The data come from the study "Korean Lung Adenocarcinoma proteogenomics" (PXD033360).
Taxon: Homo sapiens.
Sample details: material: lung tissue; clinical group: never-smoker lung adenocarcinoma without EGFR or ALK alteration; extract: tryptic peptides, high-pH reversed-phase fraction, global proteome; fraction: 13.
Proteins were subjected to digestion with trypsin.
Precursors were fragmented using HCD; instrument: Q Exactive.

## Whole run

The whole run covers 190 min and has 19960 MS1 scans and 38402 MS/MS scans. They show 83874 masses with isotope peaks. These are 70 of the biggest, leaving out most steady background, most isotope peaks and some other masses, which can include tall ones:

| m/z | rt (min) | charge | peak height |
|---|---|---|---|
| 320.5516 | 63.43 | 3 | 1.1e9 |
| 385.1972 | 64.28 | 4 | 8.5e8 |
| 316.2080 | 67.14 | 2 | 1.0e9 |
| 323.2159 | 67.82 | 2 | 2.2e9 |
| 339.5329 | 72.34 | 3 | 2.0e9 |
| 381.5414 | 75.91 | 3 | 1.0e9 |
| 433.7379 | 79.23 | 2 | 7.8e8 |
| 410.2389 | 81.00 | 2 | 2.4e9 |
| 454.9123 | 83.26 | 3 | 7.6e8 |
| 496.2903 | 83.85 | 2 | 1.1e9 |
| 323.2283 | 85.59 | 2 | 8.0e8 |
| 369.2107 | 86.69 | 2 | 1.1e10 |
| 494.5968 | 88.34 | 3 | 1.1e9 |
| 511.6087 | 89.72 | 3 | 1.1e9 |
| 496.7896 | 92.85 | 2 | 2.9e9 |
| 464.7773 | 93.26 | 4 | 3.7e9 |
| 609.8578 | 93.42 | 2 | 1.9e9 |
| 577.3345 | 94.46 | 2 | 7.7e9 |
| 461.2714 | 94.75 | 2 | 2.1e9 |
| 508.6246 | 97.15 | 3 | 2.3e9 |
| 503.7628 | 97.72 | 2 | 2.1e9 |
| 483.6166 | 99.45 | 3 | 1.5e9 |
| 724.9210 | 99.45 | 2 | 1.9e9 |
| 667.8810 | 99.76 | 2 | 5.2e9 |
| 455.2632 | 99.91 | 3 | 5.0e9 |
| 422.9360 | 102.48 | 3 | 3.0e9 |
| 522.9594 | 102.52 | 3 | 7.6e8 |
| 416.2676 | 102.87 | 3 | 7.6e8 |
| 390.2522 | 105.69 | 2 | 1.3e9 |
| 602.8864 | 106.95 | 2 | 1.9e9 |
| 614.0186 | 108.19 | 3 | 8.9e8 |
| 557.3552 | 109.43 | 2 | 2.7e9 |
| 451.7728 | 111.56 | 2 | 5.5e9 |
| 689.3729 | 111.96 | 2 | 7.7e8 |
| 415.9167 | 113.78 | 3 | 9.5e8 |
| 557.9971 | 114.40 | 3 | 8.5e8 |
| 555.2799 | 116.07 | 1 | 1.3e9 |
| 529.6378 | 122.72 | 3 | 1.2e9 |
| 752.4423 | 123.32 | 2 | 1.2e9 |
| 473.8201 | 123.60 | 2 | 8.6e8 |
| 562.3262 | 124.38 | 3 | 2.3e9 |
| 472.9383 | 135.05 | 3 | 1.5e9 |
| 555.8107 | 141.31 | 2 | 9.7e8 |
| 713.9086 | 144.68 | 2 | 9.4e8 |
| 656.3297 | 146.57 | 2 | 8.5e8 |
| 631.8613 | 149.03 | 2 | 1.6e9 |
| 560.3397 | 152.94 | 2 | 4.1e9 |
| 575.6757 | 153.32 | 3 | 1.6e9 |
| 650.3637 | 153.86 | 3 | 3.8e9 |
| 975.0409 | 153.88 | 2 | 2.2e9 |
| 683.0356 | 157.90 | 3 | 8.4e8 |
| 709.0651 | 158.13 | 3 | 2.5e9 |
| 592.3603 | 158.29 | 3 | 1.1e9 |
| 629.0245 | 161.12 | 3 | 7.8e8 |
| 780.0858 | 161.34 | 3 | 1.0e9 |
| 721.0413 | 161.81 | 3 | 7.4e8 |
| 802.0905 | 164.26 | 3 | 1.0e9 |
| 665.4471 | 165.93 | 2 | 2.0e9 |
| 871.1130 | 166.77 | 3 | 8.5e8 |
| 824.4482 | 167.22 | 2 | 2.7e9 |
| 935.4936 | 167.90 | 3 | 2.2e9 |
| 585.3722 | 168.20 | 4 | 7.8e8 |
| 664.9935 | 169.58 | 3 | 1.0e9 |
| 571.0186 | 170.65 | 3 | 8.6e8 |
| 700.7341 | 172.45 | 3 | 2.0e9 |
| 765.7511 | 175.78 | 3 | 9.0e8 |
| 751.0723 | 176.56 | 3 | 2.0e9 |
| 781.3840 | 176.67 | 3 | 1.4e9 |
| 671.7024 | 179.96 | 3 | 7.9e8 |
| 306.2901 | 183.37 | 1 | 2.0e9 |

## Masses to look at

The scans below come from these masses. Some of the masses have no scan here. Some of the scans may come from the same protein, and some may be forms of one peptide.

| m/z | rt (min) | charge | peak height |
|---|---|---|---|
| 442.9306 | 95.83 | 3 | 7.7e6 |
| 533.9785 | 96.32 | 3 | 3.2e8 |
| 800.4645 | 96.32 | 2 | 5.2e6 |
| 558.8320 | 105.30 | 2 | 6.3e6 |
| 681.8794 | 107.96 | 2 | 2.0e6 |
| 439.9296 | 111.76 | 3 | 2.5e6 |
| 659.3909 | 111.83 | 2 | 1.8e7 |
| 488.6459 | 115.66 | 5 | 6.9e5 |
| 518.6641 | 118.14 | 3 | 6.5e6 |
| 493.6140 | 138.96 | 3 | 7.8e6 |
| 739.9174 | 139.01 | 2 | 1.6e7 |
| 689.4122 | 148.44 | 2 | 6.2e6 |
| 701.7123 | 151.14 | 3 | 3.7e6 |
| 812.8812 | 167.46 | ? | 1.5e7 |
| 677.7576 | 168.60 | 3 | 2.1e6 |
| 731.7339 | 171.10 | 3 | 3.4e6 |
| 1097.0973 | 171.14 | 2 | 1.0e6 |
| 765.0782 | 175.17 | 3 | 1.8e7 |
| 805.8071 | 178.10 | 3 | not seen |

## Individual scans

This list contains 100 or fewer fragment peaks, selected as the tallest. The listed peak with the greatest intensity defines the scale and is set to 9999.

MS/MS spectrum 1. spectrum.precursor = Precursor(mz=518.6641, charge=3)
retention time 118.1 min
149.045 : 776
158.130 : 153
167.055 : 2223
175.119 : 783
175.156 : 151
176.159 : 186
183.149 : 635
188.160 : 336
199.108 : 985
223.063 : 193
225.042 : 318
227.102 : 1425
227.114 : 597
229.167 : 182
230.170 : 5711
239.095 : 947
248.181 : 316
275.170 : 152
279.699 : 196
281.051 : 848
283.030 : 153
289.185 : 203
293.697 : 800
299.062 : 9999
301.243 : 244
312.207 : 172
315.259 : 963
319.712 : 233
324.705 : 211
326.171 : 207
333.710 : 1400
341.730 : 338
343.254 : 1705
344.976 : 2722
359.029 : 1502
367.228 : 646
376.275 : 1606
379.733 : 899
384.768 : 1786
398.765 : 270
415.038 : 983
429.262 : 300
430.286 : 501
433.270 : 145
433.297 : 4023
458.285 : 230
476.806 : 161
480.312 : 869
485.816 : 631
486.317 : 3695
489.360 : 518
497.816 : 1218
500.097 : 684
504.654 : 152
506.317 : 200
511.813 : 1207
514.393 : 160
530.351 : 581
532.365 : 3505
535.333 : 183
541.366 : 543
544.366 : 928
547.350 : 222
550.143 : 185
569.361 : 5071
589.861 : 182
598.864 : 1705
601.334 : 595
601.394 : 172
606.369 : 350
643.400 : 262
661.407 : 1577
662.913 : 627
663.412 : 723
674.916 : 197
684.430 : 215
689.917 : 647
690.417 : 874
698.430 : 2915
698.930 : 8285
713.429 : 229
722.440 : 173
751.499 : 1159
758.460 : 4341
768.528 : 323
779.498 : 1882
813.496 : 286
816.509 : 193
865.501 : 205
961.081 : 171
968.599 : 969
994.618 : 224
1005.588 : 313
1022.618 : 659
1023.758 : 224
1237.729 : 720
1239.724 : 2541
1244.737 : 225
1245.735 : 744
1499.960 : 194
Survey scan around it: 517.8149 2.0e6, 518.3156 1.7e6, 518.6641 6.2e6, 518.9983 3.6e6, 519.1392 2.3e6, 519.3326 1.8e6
ID: [TMT6plex]-ISRPLPEVGK[TMT6plex] [near certain, 99%]
Fragment matches: 230.170 is whole tag | 293.697 is b3(2+) | 315.259 is a1 | 326.171 is internal-PEV | 333.710 is b4-NH3(2+) | 343.254 is b1 | 376.275 is y1 | 379.733 is y5(2+) | 398.765 is b5(2+) | 430.286 is b2 | 433.297 is y2 | 511.813 is b7(2+) | 532.365 is y3 | 569.361 is b3-NH3 | 589.861 is b9(2+) | 606.369 is y9(2+) | 643.400 is y4-H2O | 661.407 is y4 | 758.460 is y5 | 779.498 is b5-NH3 | 968.599 is y7 | 994.618 is a7 | 1005.588 is b7-NH3 | 1022.618 is b7

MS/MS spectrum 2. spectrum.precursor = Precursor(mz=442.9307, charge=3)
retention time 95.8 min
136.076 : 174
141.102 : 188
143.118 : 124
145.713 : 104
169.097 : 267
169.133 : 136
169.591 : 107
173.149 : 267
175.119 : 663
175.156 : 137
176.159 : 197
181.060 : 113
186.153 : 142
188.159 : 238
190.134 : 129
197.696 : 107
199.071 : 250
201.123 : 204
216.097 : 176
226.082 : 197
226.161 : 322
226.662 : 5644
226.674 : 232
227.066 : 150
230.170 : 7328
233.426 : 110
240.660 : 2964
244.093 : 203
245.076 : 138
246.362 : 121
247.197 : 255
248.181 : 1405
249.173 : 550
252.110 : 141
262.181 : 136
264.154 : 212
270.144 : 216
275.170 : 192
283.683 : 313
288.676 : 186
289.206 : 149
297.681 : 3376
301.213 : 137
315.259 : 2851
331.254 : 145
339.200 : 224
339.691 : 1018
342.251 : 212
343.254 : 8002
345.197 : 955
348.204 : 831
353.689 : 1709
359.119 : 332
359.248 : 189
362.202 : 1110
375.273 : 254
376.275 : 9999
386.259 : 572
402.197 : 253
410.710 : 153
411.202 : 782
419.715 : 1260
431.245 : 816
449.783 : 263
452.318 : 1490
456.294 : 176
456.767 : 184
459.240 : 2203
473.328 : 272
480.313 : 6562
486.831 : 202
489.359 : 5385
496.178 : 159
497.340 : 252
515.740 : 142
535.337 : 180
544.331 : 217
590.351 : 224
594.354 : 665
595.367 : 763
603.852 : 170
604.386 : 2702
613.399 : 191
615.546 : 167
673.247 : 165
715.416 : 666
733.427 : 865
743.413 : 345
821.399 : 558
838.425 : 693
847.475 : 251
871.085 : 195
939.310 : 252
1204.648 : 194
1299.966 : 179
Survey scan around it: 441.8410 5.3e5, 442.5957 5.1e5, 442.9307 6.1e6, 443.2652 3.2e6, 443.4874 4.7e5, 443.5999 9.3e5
ID: [TMT6plex]-LHNEDIK[TMT6plex] [near certain, 99%]
Fragment matches: 216.097 is internal-NE-CO | 226.082 is internal-NE-H2O | 227.066 is internal-ED-H2O | 230.170 is whole tag | 240.660 is b2(2+) | 244.093 is internal-NE | 245.076 is internal-ED | 252.110 is internal-HN | 288.676 is b3-H2O(2+) | 297.681 is b3(2+) | 315.259 is a1 | 343.254 is b1 | 353.689 is b4-NH3(2+) | 359.119 is internal-NED | 359.248 is y1-NH3 | 362.202 is b4(2+) | 376.275 is y1 | 410.710 is b5-H2O(2+) | 411.202 is b5-NH3(2+) | 419.715 is b5(2+) | 452.318 is a2 | 480.313 is b2 | 489.359 is y2 | 496.178 is internal-HNED | 594.354 is b3 | 604.386 is y3 | 715.416 is y4-H2O | 733.427 is y4 | 821.399 is b5-NH3 | 838.425 is b5 | 847.475 is y5

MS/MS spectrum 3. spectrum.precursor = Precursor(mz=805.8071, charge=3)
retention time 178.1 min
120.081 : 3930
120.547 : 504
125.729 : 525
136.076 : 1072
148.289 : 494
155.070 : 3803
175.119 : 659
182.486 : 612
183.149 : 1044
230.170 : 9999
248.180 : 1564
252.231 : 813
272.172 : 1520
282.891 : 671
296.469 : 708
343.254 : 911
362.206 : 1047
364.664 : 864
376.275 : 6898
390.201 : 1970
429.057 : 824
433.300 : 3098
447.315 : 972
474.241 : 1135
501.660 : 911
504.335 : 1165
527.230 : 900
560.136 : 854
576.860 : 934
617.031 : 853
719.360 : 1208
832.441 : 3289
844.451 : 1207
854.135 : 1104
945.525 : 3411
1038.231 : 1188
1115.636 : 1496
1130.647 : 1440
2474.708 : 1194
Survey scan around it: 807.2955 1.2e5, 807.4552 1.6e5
ID: [TMT6plex]-C[Carbamidomethyl]IESLIAVFQK[TMT6plex]YAGK[TMT6plex] via the M+1 peak [near certain, 99%]
Fragment matches: 120.081 is immonium F | 136.076 is immonium Y | 230.170 is whole tag | 362.206 is a1 | 376.275 is y1 | 390.201 is b1 | 433.300 is y2 | 504.335 is y3 | 576.860 is y6(2+) | 719.360 is b4 | 832.441 is b5 | 945.525 is b6 | 1115.636 is b8

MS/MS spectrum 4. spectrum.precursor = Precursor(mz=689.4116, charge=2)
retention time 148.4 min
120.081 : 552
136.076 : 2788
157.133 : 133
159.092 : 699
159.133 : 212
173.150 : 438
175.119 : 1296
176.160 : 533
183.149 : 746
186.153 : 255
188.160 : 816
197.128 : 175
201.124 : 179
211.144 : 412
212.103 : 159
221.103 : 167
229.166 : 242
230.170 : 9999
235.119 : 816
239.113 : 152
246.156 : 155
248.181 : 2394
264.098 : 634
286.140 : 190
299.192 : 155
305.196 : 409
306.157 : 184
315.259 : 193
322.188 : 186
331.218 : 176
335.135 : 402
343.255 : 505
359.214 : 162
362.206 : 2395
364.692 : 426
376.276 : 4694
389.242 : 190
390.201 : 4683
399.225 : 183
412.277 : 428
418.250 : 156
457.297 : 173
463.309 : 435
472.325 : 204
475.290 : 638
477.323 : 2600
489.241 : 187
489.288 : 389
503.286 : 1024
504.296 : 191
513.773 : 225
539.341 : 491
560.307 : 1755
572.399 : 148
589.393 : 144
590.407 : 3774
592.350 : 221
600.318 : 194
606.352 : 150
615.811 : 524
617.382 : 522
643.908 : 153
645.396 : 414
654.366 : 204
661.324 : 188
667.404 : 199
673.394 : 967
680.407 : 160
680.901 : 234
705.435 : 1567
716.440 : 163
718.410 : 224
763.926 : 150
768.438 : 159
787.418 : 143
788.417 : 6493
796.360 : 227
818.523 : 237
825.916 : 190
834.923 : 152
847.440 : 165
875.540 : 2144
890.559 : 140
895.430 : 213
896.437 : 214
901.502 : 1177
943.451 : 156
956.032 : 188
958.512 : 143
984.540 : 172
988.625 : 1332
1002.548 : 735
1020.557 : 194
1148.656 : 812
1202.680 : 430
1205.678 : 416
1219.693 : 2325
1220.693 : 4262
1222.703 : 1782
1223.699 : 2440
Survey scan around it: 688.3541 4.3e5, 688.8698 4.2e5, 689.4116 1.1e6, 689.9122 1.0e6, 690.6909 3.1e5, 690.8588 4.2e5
ID: [TMT6plex]-C[Carbamidomethyl]LGLDITK[TMT6plex] [near certain, 99%]
Fragment matches: 230.170 is whole tag | 286.140 is internal-GLD | 362.206 is a1 | 376.276 is y1 | 390.201 is b1 | 399.225 is internal-LGLD | 475.290 is a2 | 477.323 is y2 | 503.286 is b2 | 560.307 is b3 | 572.399 is y3-H2O | 590.407 is y3 | 645.396 is a4 | 673.394 is b4 | 680.407 is parent-H2O(2+) | 680.901 is parent-NH3(2+) | 705.435 is y4 | 788.417 is b5 | 818.523 is y5 | 875.540 is y6 | 901.502 is b6 | 984.540 is b7-H2O | 988.625 is y7 | 1002.548 is b7

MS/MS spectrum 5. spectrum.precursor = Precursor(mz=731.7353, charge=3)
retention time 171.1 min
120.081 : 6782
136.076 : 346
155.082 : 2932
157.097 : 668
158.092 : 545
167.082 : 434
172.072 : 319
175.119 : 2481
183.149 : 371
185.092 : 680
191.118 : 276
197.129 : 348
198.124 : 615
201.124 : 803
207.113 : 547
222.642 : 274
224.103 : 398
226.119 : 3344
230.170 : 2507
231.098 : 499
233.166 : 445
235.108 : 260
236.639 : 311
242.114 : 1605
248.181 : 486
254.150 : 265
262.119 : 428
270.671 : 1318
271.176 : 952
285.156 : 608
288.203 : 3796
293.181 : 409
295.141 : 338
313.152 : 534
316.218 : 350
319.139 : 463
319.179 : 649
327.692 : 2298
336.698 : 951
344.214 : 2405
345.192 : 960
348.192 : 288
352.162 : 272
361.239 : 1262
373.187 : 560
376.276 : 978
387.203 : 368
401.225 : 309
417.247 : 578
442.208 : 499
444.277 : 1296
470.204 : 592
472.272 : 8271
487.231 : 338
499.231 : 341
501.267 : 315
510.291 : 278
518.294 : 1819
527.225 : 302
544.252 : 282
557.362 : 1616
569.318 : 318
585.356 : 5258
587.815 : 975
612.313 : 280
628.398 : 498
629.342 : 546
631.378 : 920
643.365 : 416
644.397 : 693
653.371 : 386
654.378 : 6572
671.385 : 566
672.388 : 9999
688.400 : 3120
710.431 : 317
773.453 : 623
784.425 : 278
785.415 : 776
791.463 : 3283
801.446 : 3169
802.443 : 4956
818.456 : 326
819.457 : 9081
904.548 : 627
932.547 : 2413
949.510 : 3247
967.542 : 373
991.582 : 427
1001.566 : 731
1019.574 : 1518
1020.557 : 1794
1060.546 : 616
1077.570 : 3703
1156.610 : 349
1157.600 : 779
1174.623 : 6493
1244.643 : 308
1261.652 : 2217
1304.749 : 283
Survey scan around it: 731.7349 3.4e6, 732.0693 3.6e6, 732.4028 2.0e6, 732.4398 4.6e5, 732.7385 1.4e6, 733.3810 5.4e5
ID: [TMT6plex]-NQISFISPGAFNGLTELR [near certain, 99%]
Fragment matches: 120.081 is immonium F | 155.082 is internal-PG | 157.097 is internal-SP-CO | 158.092 is y1-NH3 | 167.082 is internal-SP-H2O | 172.072 is internal-NG | 175.119 is y1 | 185.092 is internal-SP | 201.124 is internal-IS | 207.113 is internal-SF-CO | 224.103 is internal-SPG-H2O | 226.119 is internal-PGA | 230.170 is whole tag | 231.098 is internal-TE | 235.108 is internal-SF | 242.114 is internal-SPG | 262.119 is internal-FN | 271.176 is y2-NH3 | 285.156 is internal-NGL | 288.203 is y2 | 313.152 is internal-SPGA | 316.218 is a1 | 319.139 is internal-FNG | 344.214 is b1 | 348.192 is internal-ISF | 373.187 is internal-PGAF | 417.247 is y3 | 444.277 is a2 | 472.272 is b2 | 487.231 is internal-PGAFN | 501.267 is y4-NH3 | 518.294 is y4 | 544.252 is internal-PGAFNG | 557.362 is a3 | 585.356 is b3 | 587.815 is y11(2+) | 631.378 is y5 | 644.397 is a4 | 654.378 is b4-H2O | 672.388 is b4 | 688.400 is y6 | 784.425 is y7-H2O | 785.415 is y7-NH3 | 791.463 is a5 | 801.446 is b5-H2O | 802.443 is y7 | 819.457 is b5 | 904.548 is a6 | 932.547 is b6 | 949.510 is y8 | 991.582 is a7 | 1001.566 is b7-H2O | 1019.574 is b7 | 1020.557 is y9 | 1060.546 is y10-NH3 | 1077.570 is y10 | 1157.600 is y11-NH3 | 1174.623 is y11 | 1261.652 is y12

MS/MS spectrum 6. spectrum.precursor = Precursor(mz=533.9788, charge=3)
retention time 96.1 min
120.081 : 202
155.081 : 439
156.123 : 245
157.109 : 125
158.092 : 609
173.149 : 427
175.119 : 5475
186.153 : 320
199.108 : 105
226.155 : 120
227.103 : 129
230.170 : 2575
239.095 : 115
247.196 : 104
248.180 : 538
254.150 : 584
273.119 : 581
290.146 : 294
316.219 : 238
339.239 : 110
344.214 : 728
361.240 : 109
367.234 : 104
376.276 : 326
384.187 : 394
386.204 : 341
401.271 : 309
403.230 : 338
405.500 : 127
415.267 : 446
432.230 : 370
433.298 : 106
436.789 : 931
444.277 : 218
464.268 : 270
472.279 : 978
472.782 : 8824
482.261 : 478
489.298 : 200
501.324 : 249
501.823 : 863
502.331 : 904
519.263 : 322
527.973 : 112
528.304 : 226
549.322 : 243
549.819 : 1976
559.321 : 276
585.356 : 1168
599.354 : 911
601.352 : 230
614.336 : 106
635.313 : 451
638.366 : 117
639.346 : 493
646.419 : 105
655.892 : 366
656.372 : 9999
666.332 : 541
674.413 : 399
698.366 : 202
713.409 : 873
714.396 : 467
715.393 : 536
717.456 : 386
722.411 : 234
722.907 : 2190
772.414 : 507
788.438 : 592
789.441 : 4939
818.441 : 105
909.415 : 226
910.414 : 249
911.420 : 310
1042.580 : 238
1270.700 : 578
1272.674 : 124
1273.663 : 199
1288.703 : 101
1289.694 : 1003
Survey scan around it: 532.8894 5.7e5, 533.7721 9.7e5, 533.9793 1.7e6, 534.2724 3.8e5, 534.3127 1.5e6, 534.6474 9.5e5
ID: [TMT6plex]-NQK[TMT6plex]DPGVLDR [near certain, 99%]
Fragment matches: 155.081 is internal-PG | 157.109 is y1-H2O | 158.092 is y1-NH3 | 175.119 is y1 | 230.170 is whole tag | 254.150 is internal-PGV | 273.119 is y2-NH3 | 290.146 is y2 | 316.219 is a1 | 344.214 is b1 | 367.234 is internal-PGVL | 386.204 is y7(2+) | 403.230 is y3 | 415.267 is b3(2+) | 444.277 is a2 | 464.268 is b4-NH3(2+) | 472.782 is b4(2+) | 482.261 is internal-PGVLD | 527.973 is parent-H2O(3+) | 528.304 is parent-NH3(3+) | 549.819 is b6(2+) | 559.321 is y5 | 599.354 is b7(2+) | 601.352 is internal-QK[TMT6plex]D | 638.366 is y6-H2O | 639.346 is y6-NH3 | 655.892 is b8(2+) | 656.372 is y6 | 713.409 is b9(2+)

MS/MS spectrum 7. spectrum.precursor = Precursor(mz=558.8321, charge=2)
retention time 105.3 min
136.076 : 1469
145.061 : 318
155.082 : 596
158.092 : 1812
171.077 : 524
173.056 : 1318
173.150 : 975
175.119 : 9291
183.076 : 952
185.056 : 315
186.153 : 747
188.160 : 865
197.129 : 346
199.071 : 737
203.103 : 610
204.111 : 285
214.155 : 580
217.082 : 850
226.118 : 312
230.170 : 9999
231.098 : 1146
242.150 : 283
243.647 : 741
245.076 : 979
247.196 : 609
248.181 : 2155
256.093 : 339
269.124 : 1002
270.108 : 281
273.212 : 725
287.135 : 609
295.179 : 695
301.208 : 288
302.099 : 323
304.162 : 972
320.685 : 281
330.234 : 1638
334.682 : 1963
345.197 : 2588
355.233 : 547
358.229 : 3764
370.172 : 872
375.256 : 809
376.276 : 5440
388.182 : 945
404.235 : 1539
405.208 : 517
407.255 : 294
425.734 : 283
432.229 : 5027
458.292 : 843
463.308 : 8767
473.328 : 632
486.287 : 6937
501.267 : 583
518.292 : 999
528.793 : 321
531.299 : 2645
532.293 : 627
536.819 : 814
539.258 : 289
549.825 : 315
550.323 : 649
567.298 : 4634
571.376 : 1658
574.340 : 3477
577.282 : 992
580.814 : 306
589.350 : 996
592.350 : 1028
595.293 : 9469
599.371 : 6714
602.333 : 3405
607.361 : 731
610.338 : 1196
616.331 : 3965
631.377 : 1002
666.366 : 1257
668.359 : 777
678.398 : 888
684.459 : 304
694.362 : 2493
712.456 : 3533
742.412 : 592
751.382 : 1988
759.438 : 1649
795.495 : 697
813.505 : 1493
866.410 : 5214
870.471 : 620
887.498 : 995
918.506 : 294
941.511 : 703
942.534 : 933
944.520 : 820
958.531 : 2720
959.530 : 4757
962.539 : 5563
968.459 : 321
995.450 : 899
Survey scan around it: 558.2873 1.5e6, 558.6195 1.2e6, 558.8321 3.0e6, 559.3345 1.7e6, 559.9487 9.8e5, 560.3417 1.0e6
ID: [TMT6plex]-QQLLTER [near certain, 99%]
Fragment matches: 158.092 is y1-NH3 | 175.119 is y1 | 230.170 is whole tag | 287.135 is y2-NH3 | 304.162 is y2 | 330.234 is a1 | 355.233 is internal-QLL | 358.229 is b1 | 388.182 is y3-NH3 | 405.208 is y3 | 458.292 is a2 | 486.287 is b2 | 501.267 is y4-NH3 | 518.292 is y4 | 549.825 is parent-H2O(2+) | 550.323 is parent-NH3(2+) | 571.376 is a3 | 599.371 is b3 | 631.377 is y5 | 684.459 is a4 | 712.456 is b4 | 742.412 is y6-NH3 | 759.438 is y6 | 795.495 is b5-H2O | 813.505 is b5

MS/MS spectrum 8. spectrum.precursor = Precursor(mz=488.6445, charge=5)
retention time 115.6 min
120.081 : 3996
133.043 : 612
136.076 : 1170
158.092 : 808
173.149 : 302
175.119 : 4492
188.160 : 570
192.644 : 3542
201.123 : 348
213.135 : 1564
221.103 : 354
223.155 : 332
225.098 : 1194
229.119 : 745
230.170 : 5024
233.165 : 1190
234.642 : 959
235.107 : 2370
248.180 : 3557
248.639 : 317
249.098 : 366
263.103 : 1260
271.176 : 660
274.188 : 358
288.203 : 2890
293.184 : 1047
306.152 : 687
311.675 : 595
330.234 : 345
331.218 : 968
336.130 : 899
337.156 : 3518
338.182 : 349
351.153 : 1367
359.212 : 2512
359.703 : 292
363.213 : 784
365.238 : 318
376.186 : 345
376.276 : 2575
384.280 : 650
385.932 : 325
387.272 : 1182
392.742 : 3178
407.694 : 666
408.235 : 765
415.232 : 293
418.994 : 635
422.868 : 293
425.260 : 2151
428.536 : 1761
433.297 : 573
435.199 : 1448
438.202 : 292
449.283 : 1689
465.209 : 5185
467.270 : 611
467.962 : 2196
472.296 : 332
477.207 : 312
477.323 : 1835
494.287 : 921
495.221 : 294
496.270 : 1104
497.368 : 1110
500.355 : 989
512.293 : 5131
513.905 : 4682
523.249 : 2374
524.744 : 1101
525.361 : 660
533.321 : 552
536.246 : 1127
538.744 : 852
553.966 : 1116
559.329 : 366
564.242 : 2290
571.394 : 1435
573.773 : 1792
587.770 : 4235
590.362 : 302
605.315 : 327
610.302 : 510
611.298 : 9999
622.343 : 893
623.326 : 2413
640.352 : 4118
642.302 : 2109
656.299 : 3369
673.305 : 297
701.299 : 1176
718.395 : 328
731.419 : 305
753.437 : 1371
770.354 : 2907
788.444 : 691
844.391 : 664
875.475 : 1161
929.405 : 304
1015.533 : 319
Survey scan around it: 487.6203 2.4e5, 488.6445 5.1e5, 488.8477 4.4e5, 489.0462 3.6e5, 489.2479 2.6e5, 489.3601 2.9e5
ID: [TMT6plex]-EHDYRDEHLDFIQSHLR [near certain, 99%]
Fragment matches: 120.081 is immonium F | 136.076 is immonium Y | 158.092 is y1-NH3 | 175.119 is y1 | 201.123 is internal-LD-CO | 213.135 is y3(2+) | 225.098 is internal-SH | 229.119 is internal-LD | 230.170 is whole tag | 235.107 is internal-DF-CO | 248.639 is b2(2+) | 263.103 is internal-DF | 271.176 is y2-NH3 | 288.203 is y2 | 306.152 is b3(2+) | 311.675 is y5-H2O(2+) | 331.218 is a1 | 338.182 is internal-SHL | 359.212 is b1 | 376.186 is internal-LDF | 408.235 is y3-NH3 | 425.260 is y3 | 435.199 is internal-DYR | 494.287 is y4-H2O | 495.221 is internal-DEHL | 496.270 is b2 | 512.293 is y4 | 513.905 is b10(3+) | 523.249 is b6(2+) | 564.242 is internal-YRDE | 587.770 is b7(2+) | 610.302 is y14(3+) | 611.298 is b3 | 622.343 is y5-H2O | 623.326 is y5-NH3 | 640.352 is y5 | 656.299 is b8(2+) | 753.437 is y6 | 770.354 is b10(2+) | 1015.533 is y8

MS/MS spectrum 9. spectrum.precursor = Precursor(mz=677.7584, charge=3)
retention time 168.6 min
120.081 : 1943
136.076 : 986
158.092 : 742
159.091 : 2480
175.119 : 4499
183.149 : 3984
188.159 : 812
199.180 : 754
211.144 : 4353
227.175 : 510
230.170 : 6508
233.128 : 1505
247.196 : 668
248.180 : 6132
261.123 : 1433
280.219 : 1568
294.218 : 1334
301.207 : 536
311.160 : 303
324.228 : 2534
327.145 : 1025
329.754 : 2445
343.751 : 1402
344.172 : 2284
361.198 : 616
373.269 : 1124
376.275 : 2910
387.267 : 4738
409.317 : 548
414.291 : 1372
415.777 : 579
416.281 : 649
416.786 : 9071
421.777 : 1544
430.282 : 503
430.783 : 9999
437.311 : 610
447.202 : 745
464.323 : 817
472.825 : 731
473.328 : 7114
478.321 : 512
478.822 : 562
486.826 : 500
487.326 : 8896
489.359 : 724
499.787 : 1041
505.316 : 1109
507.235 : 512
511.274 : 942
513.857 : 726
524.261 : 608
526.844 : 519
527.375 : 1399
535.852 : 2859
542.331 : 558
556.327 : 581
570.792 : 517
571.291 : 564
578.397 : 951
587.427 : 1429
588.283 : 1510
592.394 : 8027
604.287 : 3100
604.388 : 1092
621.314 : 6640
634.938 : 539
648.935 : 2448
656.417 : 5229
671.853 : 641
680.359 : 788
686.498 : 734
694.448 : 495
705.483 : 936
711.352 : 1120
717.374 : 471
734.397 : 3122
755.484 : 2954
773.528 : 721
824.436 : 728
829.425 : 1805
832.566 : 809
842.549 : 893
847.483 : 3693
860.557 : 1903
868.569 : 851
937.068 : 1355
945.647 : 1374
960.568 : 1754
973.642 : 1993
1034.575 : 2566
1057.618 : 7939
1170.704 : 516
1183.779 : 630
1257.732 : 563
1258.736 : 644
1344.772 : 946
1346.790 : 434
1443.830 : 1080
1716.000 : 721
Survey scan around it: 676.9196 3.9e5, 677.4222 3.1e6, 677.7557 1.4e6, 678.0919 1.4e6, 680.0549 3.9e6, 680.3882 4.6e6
ID: [TMT6plex]-K[TMT6plex]VSSLPLLLPYWR via the M+1 peak [near certain, 99%]
Fragment matches: 136.076 is immonium Y | 158.092 is y1-NH3 | 159.091 is immonium W | 175.119 is y1 | 183.149 is internal-LP-CO | 199.180 is internal-LL-CO | 211.144 is internal-LP | 227.175 is internal-LL | 230.170 is whole tag | 233.128 is internal-PY-CO | 261.123 is internal-PY | 294.218 is b1(2+) | 311.160 is y4(2+) | 324.228 is internal-LPL | 343.751 is b2(2+) | 344.172 is y2-NH3 | 361.198 is y2 | 387.267 is b3(2+) | 421.777 is b4-H2O(2+) | 430.783 is b4(2+) | 437.311 is internal-LPLL | 447.202 is internal-PYW | 478.321 is b5-H2O(2+) | 478.822 is b5-H2O(2+) isotope | 487.326 is b5(2+) | 507.235 is y3-NH3 | 524.261 is y3 | 526.844 is b6-H2O(2+) | 535.852 is b6(2+) | 587.427 is b1 | 592.394 is b7(2+) | 604.287 is y4-NH3 | 621.314 is y4 | 648.935 is b8(2+) | 686.498 is b2 | 705.483 is b9(2+) | 717.374 is y5-NH3 | 734.397 is y5 | 773.528 is b3 | 832.566 is a4 | 842.549 is b4-H2O | 847.483 is y6 | 860.557 is b4 | 945.647 is a5 | 960.568 is y7 | 973.642 is b5 | 1057.618 is y8 | 1170.704 is y9 | 1183.779 is b7 | 1257.732 is y10 | 1258.736 is y10 isotope | 1344.772 is y11 | 1443.830 is y12

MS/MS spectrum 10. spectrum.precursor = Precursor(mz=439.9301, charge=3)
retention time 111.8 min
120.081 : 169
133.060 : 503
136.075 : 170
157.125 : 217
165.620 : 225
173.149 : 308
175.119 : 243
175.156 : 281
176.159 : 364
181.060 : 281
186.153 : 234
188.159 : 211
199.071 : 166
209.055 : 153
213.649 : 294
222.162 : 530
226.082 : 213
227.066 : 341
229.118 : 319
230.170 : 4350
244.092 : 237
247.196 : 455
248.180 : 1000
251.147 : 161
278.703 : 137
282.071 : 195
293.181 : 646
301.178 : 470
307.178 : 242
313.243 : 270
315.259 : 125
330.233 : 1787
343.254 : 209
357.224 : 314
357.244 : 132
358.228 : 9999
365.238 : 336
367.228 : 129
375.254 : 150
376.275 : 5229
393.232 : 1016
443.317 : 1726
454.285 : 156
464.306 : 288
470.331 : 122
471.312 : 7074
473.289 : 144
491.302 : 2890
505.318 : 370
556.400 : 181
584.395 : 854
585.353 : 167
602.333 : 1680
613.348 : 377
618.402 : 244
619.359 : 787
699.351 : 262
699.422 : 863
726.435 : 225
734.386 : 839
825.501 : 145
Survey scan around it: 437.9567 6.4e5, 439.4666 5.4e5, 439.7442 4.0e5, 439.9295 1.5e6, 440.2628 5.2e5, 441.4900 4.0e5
ID: [TMT6plex]-QIIDQDK[TMT6plex] [near certain, 99%]
Fragment matches: 229.118 is internal-ID | 230.170 is whole tag | 244.092 is internal-DQ | 301.178 is y3-H2O(2+) | 330.233 is a1 | 358.228 is b1 | 376.275 is y1 | 443.317 is a2 | 454.285 is b2-NH3 | 471.312 is b2 | 473.289 is y2-H2O | 491.302 is y2 | 556.400 is a3 | 584.395 is b3 | 602.333 is y3-NH3 | 619.359 is y3 | 699.422 is b4 | 734.386 is y4

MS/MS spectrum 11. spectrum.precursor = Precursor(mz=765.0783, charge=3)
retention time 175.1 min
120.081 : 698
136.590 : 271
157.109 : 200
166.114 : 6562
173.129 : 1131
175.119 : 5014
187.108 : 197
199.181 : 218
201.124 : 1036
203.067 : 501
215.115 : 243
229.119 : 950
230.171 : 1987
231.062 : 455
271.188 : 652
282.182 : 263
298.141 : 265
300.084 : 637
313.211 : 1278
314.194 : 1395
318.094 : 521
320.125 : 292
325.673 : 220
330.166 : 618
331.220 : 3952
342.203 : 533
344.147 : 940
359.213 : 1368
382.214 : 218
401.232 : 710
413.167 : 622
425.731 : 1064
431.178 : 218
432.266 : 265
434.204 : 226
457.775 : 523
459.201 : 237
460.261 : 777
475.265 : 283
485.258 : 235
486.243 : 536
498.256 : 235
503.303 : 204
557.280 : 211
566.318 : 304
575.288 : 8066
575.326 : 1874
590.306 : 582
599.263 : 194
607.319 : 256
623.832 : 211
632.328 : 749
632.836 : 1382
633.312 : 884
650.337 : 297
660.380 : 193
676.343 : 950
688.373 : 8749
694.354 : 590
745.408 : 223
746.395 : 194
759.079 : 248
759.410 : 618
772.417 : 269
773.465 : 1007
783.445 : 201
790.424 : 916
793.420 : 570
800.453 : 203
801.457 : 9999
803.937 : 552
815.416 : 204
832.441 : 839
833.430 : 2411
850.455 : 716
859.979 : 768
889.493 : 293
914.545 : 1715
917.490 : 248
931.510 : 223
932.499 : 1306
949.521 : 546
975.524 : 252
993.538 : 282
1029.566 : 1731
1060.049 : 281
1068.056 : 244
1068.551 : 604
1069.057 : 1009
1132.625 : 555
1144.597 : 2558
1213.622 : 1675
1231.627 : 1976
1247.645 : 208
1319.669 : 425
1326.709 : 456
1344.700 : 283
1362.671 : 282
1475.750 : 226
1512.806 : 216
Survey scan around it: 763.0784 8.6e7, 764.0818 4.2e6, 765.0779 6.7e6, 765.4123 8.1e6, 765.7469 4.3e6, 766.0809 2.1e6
ID: [TMT6plex]-ETDLLLDDSLVSIFGN[Deamidated]RR [near certain, 99%]
Fragment matches: 120.081 is immonium F | 157.109 is y1-H2O | 166.114 is y2(2+) | 173.129 is internal-SL-CO | 175.119 is y1 | 187.108 is internal-VS | 201.124 is internal-SL | 203.067 is internal-DS | 215.115 is y3-NH3(2+) | 229.119 is internal-DL | 230.171 is whole tag | 231.062 is internal-DD | 300.084 is internal-DDS-H2O | 313.211 is y2-H2O | 314.194 is y2-NH3 | 318.094 is internal-DDS | 320.125 is internal-FGN[Deamidated] | 325.673 is y5(2+) | 330.166 is internal-TDL | 331.220 is y2 | 342.203 is internal-DLL | 344.147 is internal-LDD | 359.213 is b1 | 382.214 is y6(2+) | 425.731 is y7(2+) | 431.178 is internal-LDDS | 432.266 is a2 | 460.261 is b2 | 475.265 is y8(2+) | 485.258 is y4-H2O | 486.243 is y4-NH3 | 557.280 is b3-H2O | 566.318 is y10-H2O(2+) | 575.288 is b3 | 575.326 is y10(2+) | 623.832 is y11-H2O(2+) | 632.836 is y11(2+) | 633.312 is y5-NH3 | 650.337 is y5 | 660.380 is a4 | 688.373 is b4 | 746.395 is y6-NH3 | 759.079 is parent-H2O(3+) | 759.410 is parent-NH3(3+) | 773.465 is a5 | 783.445 is b5-H2O | 801.457 is b5 | 832.441 is y7-H2O | 833.430 is y7-NH3 | 850.455 is y7 | 859.979 is y15(2+) | 914.545 is b6 | 917.490 is y16(2+) | 931.510 is y8-H2O | 932.499 is y8-NH3 | 949.521 is y8 | 1029.566 is b7 | 1144.597 is b8 | 1213.622 is b9-H2O | 1231.627 is b9 | 1247.645 is y11-NH3 | 1326.709 is b10-H2O | 1344.700 is b10 | 1362.671 is y12-NH3 | 1475.750 is y13-NH3 | 1512.806 is b12-H2O

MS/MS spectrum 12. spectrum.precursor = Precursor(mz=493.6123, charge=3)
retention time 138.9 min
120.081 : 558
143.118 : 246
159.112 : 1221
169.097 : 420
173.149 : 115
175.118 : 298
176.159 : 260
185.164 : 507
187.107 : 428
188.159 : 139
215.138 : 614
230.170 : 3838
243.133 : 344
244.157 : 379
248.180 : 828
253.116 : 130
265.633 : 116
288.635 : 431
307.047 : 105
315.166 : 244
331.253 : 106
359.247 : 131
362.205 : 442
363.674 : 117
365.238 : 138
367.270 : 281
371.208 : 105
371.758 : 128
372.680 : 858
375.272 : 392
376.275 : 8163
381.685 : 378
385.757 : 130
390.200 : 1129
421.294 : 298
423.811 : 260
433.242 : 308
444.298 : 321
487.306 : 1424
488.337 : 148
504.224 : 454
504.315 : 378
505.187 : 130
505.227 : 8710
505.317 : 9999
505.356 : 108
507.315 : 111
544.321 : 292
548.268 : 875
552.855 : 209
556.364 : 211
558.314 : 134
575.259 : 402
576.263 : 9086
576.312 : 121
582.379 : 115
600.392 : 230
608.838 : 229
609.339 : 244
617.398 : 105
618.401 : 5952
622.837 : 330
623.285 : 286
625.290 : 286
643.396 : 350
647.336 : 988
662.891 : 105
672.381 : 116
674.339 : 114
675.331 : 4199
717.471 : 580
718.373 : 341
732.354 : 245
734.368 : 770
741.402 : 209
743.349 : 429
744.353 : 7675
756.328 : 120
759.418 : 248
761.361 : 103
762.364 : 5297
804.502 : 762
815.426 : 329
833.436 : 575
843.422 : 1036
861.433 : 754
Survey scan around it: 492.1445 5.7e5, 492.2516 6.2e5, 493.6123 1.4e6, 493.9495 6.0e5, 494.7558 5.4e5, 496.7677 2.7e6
ID: [TMT6plex]-C[Carbamidomethyl]DAVSVLEK[TMT6plex] [near certain, 99%]
Fragment matches: 159.112 is internal-VS-CO | 169.097 is internal-VS-H2O | 187.107 is internal-VS | 215.138 is internal-LE-CO | 230.170 is whole tag | 243.133 is internal-LE | 244.157 is y2-H2O(2+) | 359.247 is y1-NH3 | 362.205 is a1 | 376.275 is y1 | 390.200 is b1 | 487.306 is y2-H2O | 505.227 is b2 | 505.317 is y2 | 548.268 is a3 | 576.263 is b3 | 600.392 is y3-H2O | 618.401 is y3 | 647.336 is a4 | 675.331 is b4 | 717.471 is y4 | 734.368 is a5 | 744.353 is b5-H2O | 762.364 is b5 | 804.502 is y5 | 833.436 is a6 | 843.422 is b6-H2O | 861.433 is b6

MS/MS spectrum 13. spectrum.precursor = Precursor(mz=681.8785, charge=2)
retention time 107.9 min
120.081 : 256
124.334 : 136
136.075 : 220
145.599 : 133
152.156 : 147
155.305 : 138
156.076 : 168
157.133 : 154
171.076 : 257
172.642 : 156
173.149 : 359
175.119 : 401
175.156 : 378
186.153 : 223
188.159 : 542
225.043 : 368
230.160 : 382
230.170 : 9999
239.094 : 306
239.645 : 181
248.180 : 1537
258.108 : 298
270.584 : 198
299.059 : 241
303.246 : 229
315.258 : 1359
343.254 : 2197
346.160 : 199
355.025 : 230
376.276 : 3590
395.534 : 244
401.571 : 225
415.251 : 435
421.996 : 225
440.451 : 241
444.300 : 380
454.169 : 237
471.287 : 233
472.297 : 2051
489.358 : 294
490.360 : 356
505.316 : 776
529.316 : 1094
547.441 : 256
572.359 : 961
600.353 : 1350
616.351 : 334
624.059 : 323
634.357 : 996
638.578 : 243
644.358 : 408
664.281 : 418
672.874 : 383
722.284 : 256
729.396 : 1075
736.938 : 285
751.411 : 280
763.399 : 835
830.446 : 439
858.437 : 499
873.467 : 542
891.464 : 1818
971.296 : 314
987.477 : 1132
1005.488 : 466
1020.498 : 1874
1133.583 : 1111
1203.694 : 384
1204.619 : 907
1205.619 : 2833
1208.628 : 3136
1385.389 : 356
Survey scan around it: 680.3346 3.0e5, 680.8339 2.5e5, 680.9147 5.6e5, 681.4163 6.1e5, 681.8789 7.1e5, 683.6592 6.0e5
ID: [TMT6plex]-LEGAEEEK[TMT6plex] [near certain, 99%]
Fragment matches: 230.170 is whole tag | 258.108 is internal-EGA | 315.258 is a1 | 343.254 is b1 | 376.276 is y1 | 444.300 is a2 | 472.297 is b2 | 505.316 is y2 | 529.316 is b3 | 572.359 is a4 | 600.353 is b4 | 616.351 is y3-H2O | 634.357 is y3 | 672.874 is parent-H2O(2+) | 729.396 is b5 | 763.399 is y4 | 830.446 is a6 | 858.437 is b6 | 891.464 is y6 | 987.477 is b7 | 1020.498 is y7

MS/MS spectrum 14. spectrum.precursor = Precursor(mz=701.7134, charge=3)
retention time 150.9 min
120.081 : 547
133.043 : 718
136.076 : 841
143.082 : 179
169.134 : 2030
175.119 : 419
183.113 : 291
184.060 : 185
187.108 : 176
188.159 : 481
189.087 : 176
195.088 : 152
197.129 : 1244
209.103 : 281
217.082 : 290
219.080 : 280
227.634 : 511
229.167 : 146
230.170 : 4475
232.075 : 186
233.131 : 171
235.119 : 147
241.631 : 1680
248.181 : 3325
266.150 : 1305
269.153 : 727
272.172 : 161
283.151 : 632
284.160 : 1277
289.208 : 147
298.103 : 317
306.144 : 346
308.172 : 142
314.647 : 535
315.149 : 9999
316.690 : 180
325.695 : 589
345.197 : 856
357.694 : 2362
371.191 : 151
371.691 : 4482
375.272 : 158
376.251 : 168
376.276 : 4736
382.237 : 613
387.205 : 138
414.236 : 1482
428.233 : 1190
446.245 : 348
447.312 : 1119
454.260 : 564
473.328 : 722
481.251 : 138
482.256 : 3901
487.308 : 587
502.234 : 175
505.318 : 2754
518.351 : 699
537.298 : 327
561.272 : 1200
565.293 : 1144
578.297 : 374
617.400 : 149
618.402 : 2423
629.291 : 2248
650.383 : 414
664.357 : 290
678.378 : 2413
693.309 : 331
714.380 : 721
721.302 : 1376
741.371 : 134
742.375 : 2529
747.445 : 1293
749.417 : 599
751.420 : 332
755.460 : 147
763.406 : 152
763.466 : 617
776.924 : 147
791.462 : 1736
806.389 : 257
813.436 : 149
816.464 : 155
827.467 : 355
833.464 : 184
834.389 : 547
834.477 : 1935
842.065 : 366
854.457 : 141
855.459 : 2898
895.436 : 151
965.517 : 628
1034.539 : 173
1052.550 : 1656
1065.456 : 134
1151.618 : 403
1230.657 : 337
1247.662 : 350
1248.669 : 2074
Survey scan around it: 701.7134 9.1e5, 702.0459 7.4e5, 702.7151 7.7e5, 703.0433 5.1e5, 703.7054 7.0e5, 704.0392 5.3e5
ID: [TMT6plex]-DHM[Oxidation]LIPVSMSELEK[TMT6plex] [near certain, 99%]
Fragment matches: 169.134 is internal-PV-CO | 187.108 is internal-VS | 189.087 is internal-SE-CO | 197.129 is internal-PV | 217.082 is internal-SE | 219.080 is internal-SM | 230.170 is whole tag | 241.631 is b2(2+) | 266.150 is internal-PVS-H2O | 284.160 is internal-PVS | 306.144 is b3-H2O(2+) | 315.149 is b3(2+) | 345.197 is b1 | 371.691 is b4(2+) | 376.276 is y1 | 428.233 is b5(2+) | 454.260 is a2 | 482.256 is b2 | 487.308 is y2-H2O | 502.234 is internal-PVSMS | 505.318 is y2 | 565.293 is b3-CH4SO | 618.402 is y3 | 629.291 is b3 | 678.378 is b4-CH4SO | 714.380 is a4 | 742.375 is b4 | 747.445 is y4 | 791.462 is b5-CH4SO | 816.464 is y5-H2O | 827.467 is a5 | 834.477 is y5 | 855.459 is b5 | 965.517 is y6 | 1034.539 is y7-H2O | 1052.550 is y7 | 1151.618 is y8 | 1230.657 is y9-H2O | 1248.669 is y9

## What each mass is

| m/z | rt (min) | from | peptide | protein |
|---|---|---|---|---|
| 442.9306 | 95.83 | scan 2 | [TMT6plex]-LHNEDIK[TMT6plex] | LY75 |
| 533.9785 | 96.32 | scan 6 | [TMT6plex]-NQK[TMT6plex]DPGVLDR | S100A11 |
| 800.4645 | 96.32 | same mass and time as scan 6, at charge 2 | [TMT6plex]-NQK[TMT6plex]DPGVLDR | S100A11 |
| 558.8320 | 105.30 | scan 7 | [TMT6plex]-QQLLTER | SMARCC1 |
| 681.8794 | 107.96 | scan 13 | [TMT6plex]-LEGAEEEK[TMT6plex] | SMARCC1 |
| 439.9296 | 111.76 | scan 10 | [TMT6plex]-QIIDQDK[TMT6plex] | TJP1 |
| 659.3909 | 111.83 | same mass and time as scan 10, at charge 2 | [TMT6plex]-QIIDQDK[TMT6plex] | TJP1 |
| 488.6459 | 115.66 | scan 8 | [TMT6plex]-EHDYRDEHLDFIQSHLR | DYNC1LI2 |
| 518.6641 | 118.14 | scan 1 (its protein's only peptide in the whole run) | [TMT6plex]-ISRPLPEVGK[TMT6plex] | B4GALT4 (rests on one peptide) |
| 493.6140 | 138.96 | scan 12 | [TMT6plex]-C[Carbamidomethyl]DAVSVLEK[TMT6plex] | DYNC1LI2 |
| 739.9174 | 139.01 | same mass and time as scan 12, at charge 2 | [TMT6plex]-C[Carbamidomethyl]DAVSVLEK[TMT6plex] | DYNC1LI2 |
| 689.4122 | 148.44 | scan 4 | [TMT6plex]-C[Carbamidomethyl]LGLDITK[TMT6plex] | LY75 |
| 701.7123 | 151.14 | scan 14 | [TMT6plex]-DHM[Oxidation]LIPVSMSELEK[TMT6plex] | DDAH1 |
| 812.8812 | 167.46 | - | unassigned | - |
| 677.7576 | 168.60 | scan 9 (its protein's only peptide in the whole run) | [TMT6plex]-K[TMT6plex]VSSLPLLLPYWR via the M+1 peak | IAH1 (rests on one peptide) |
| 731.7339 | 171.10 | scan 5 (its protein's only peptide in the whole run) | [TMT6plex]-NQISFISPGAFNGLTELR | LRRC15 (rests on one peptide) |
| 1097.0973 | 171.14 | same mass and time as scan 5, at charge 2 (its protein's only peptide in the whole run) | [TMT6plex]-NQISFISPGAFNGLTELR | LRRC15 (rests on one peptide) |
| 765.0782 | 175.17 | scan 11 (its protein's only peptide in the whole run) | [TMT6plex]-ETDLLLDDSLVSIFGN[Deamidated]RR | PRDX5 (rests on one peptide) |
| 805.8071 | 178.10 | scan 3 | [TMT6plex]-C[Carbamidomethyl]IESLIAVFQK[TMT6plex]YAGK[TMT6plex] via the M+1 peak | S100A11 |

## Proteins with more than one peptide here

- Scans 2 and 4: 2 peptides of Lymphocyte antigen 75 (LY75, O60449). These scans cover residues 83-90 and 412-418 of its 1722 residues.
- Scans 3 and 6: 2 peptides of Protein S100-A11 (S100A11, P31949). These scans cover residues 13-27 and 53-62 of its 105 residues.
- Scans 7 and 13: 2 peptides of SWI/SNF complex subunit SMARCC1 (SMARCC1, Q92922). These scans cover residues 773-780 and 933-939 of its 1105 residues.
- Scans 8 and 12: 2 peptides of Cytoplasmic dynein 1 light intermediate chain 2 (DYNC1LI2, O43237). These scans cover residues 234-259 of its 492 residues.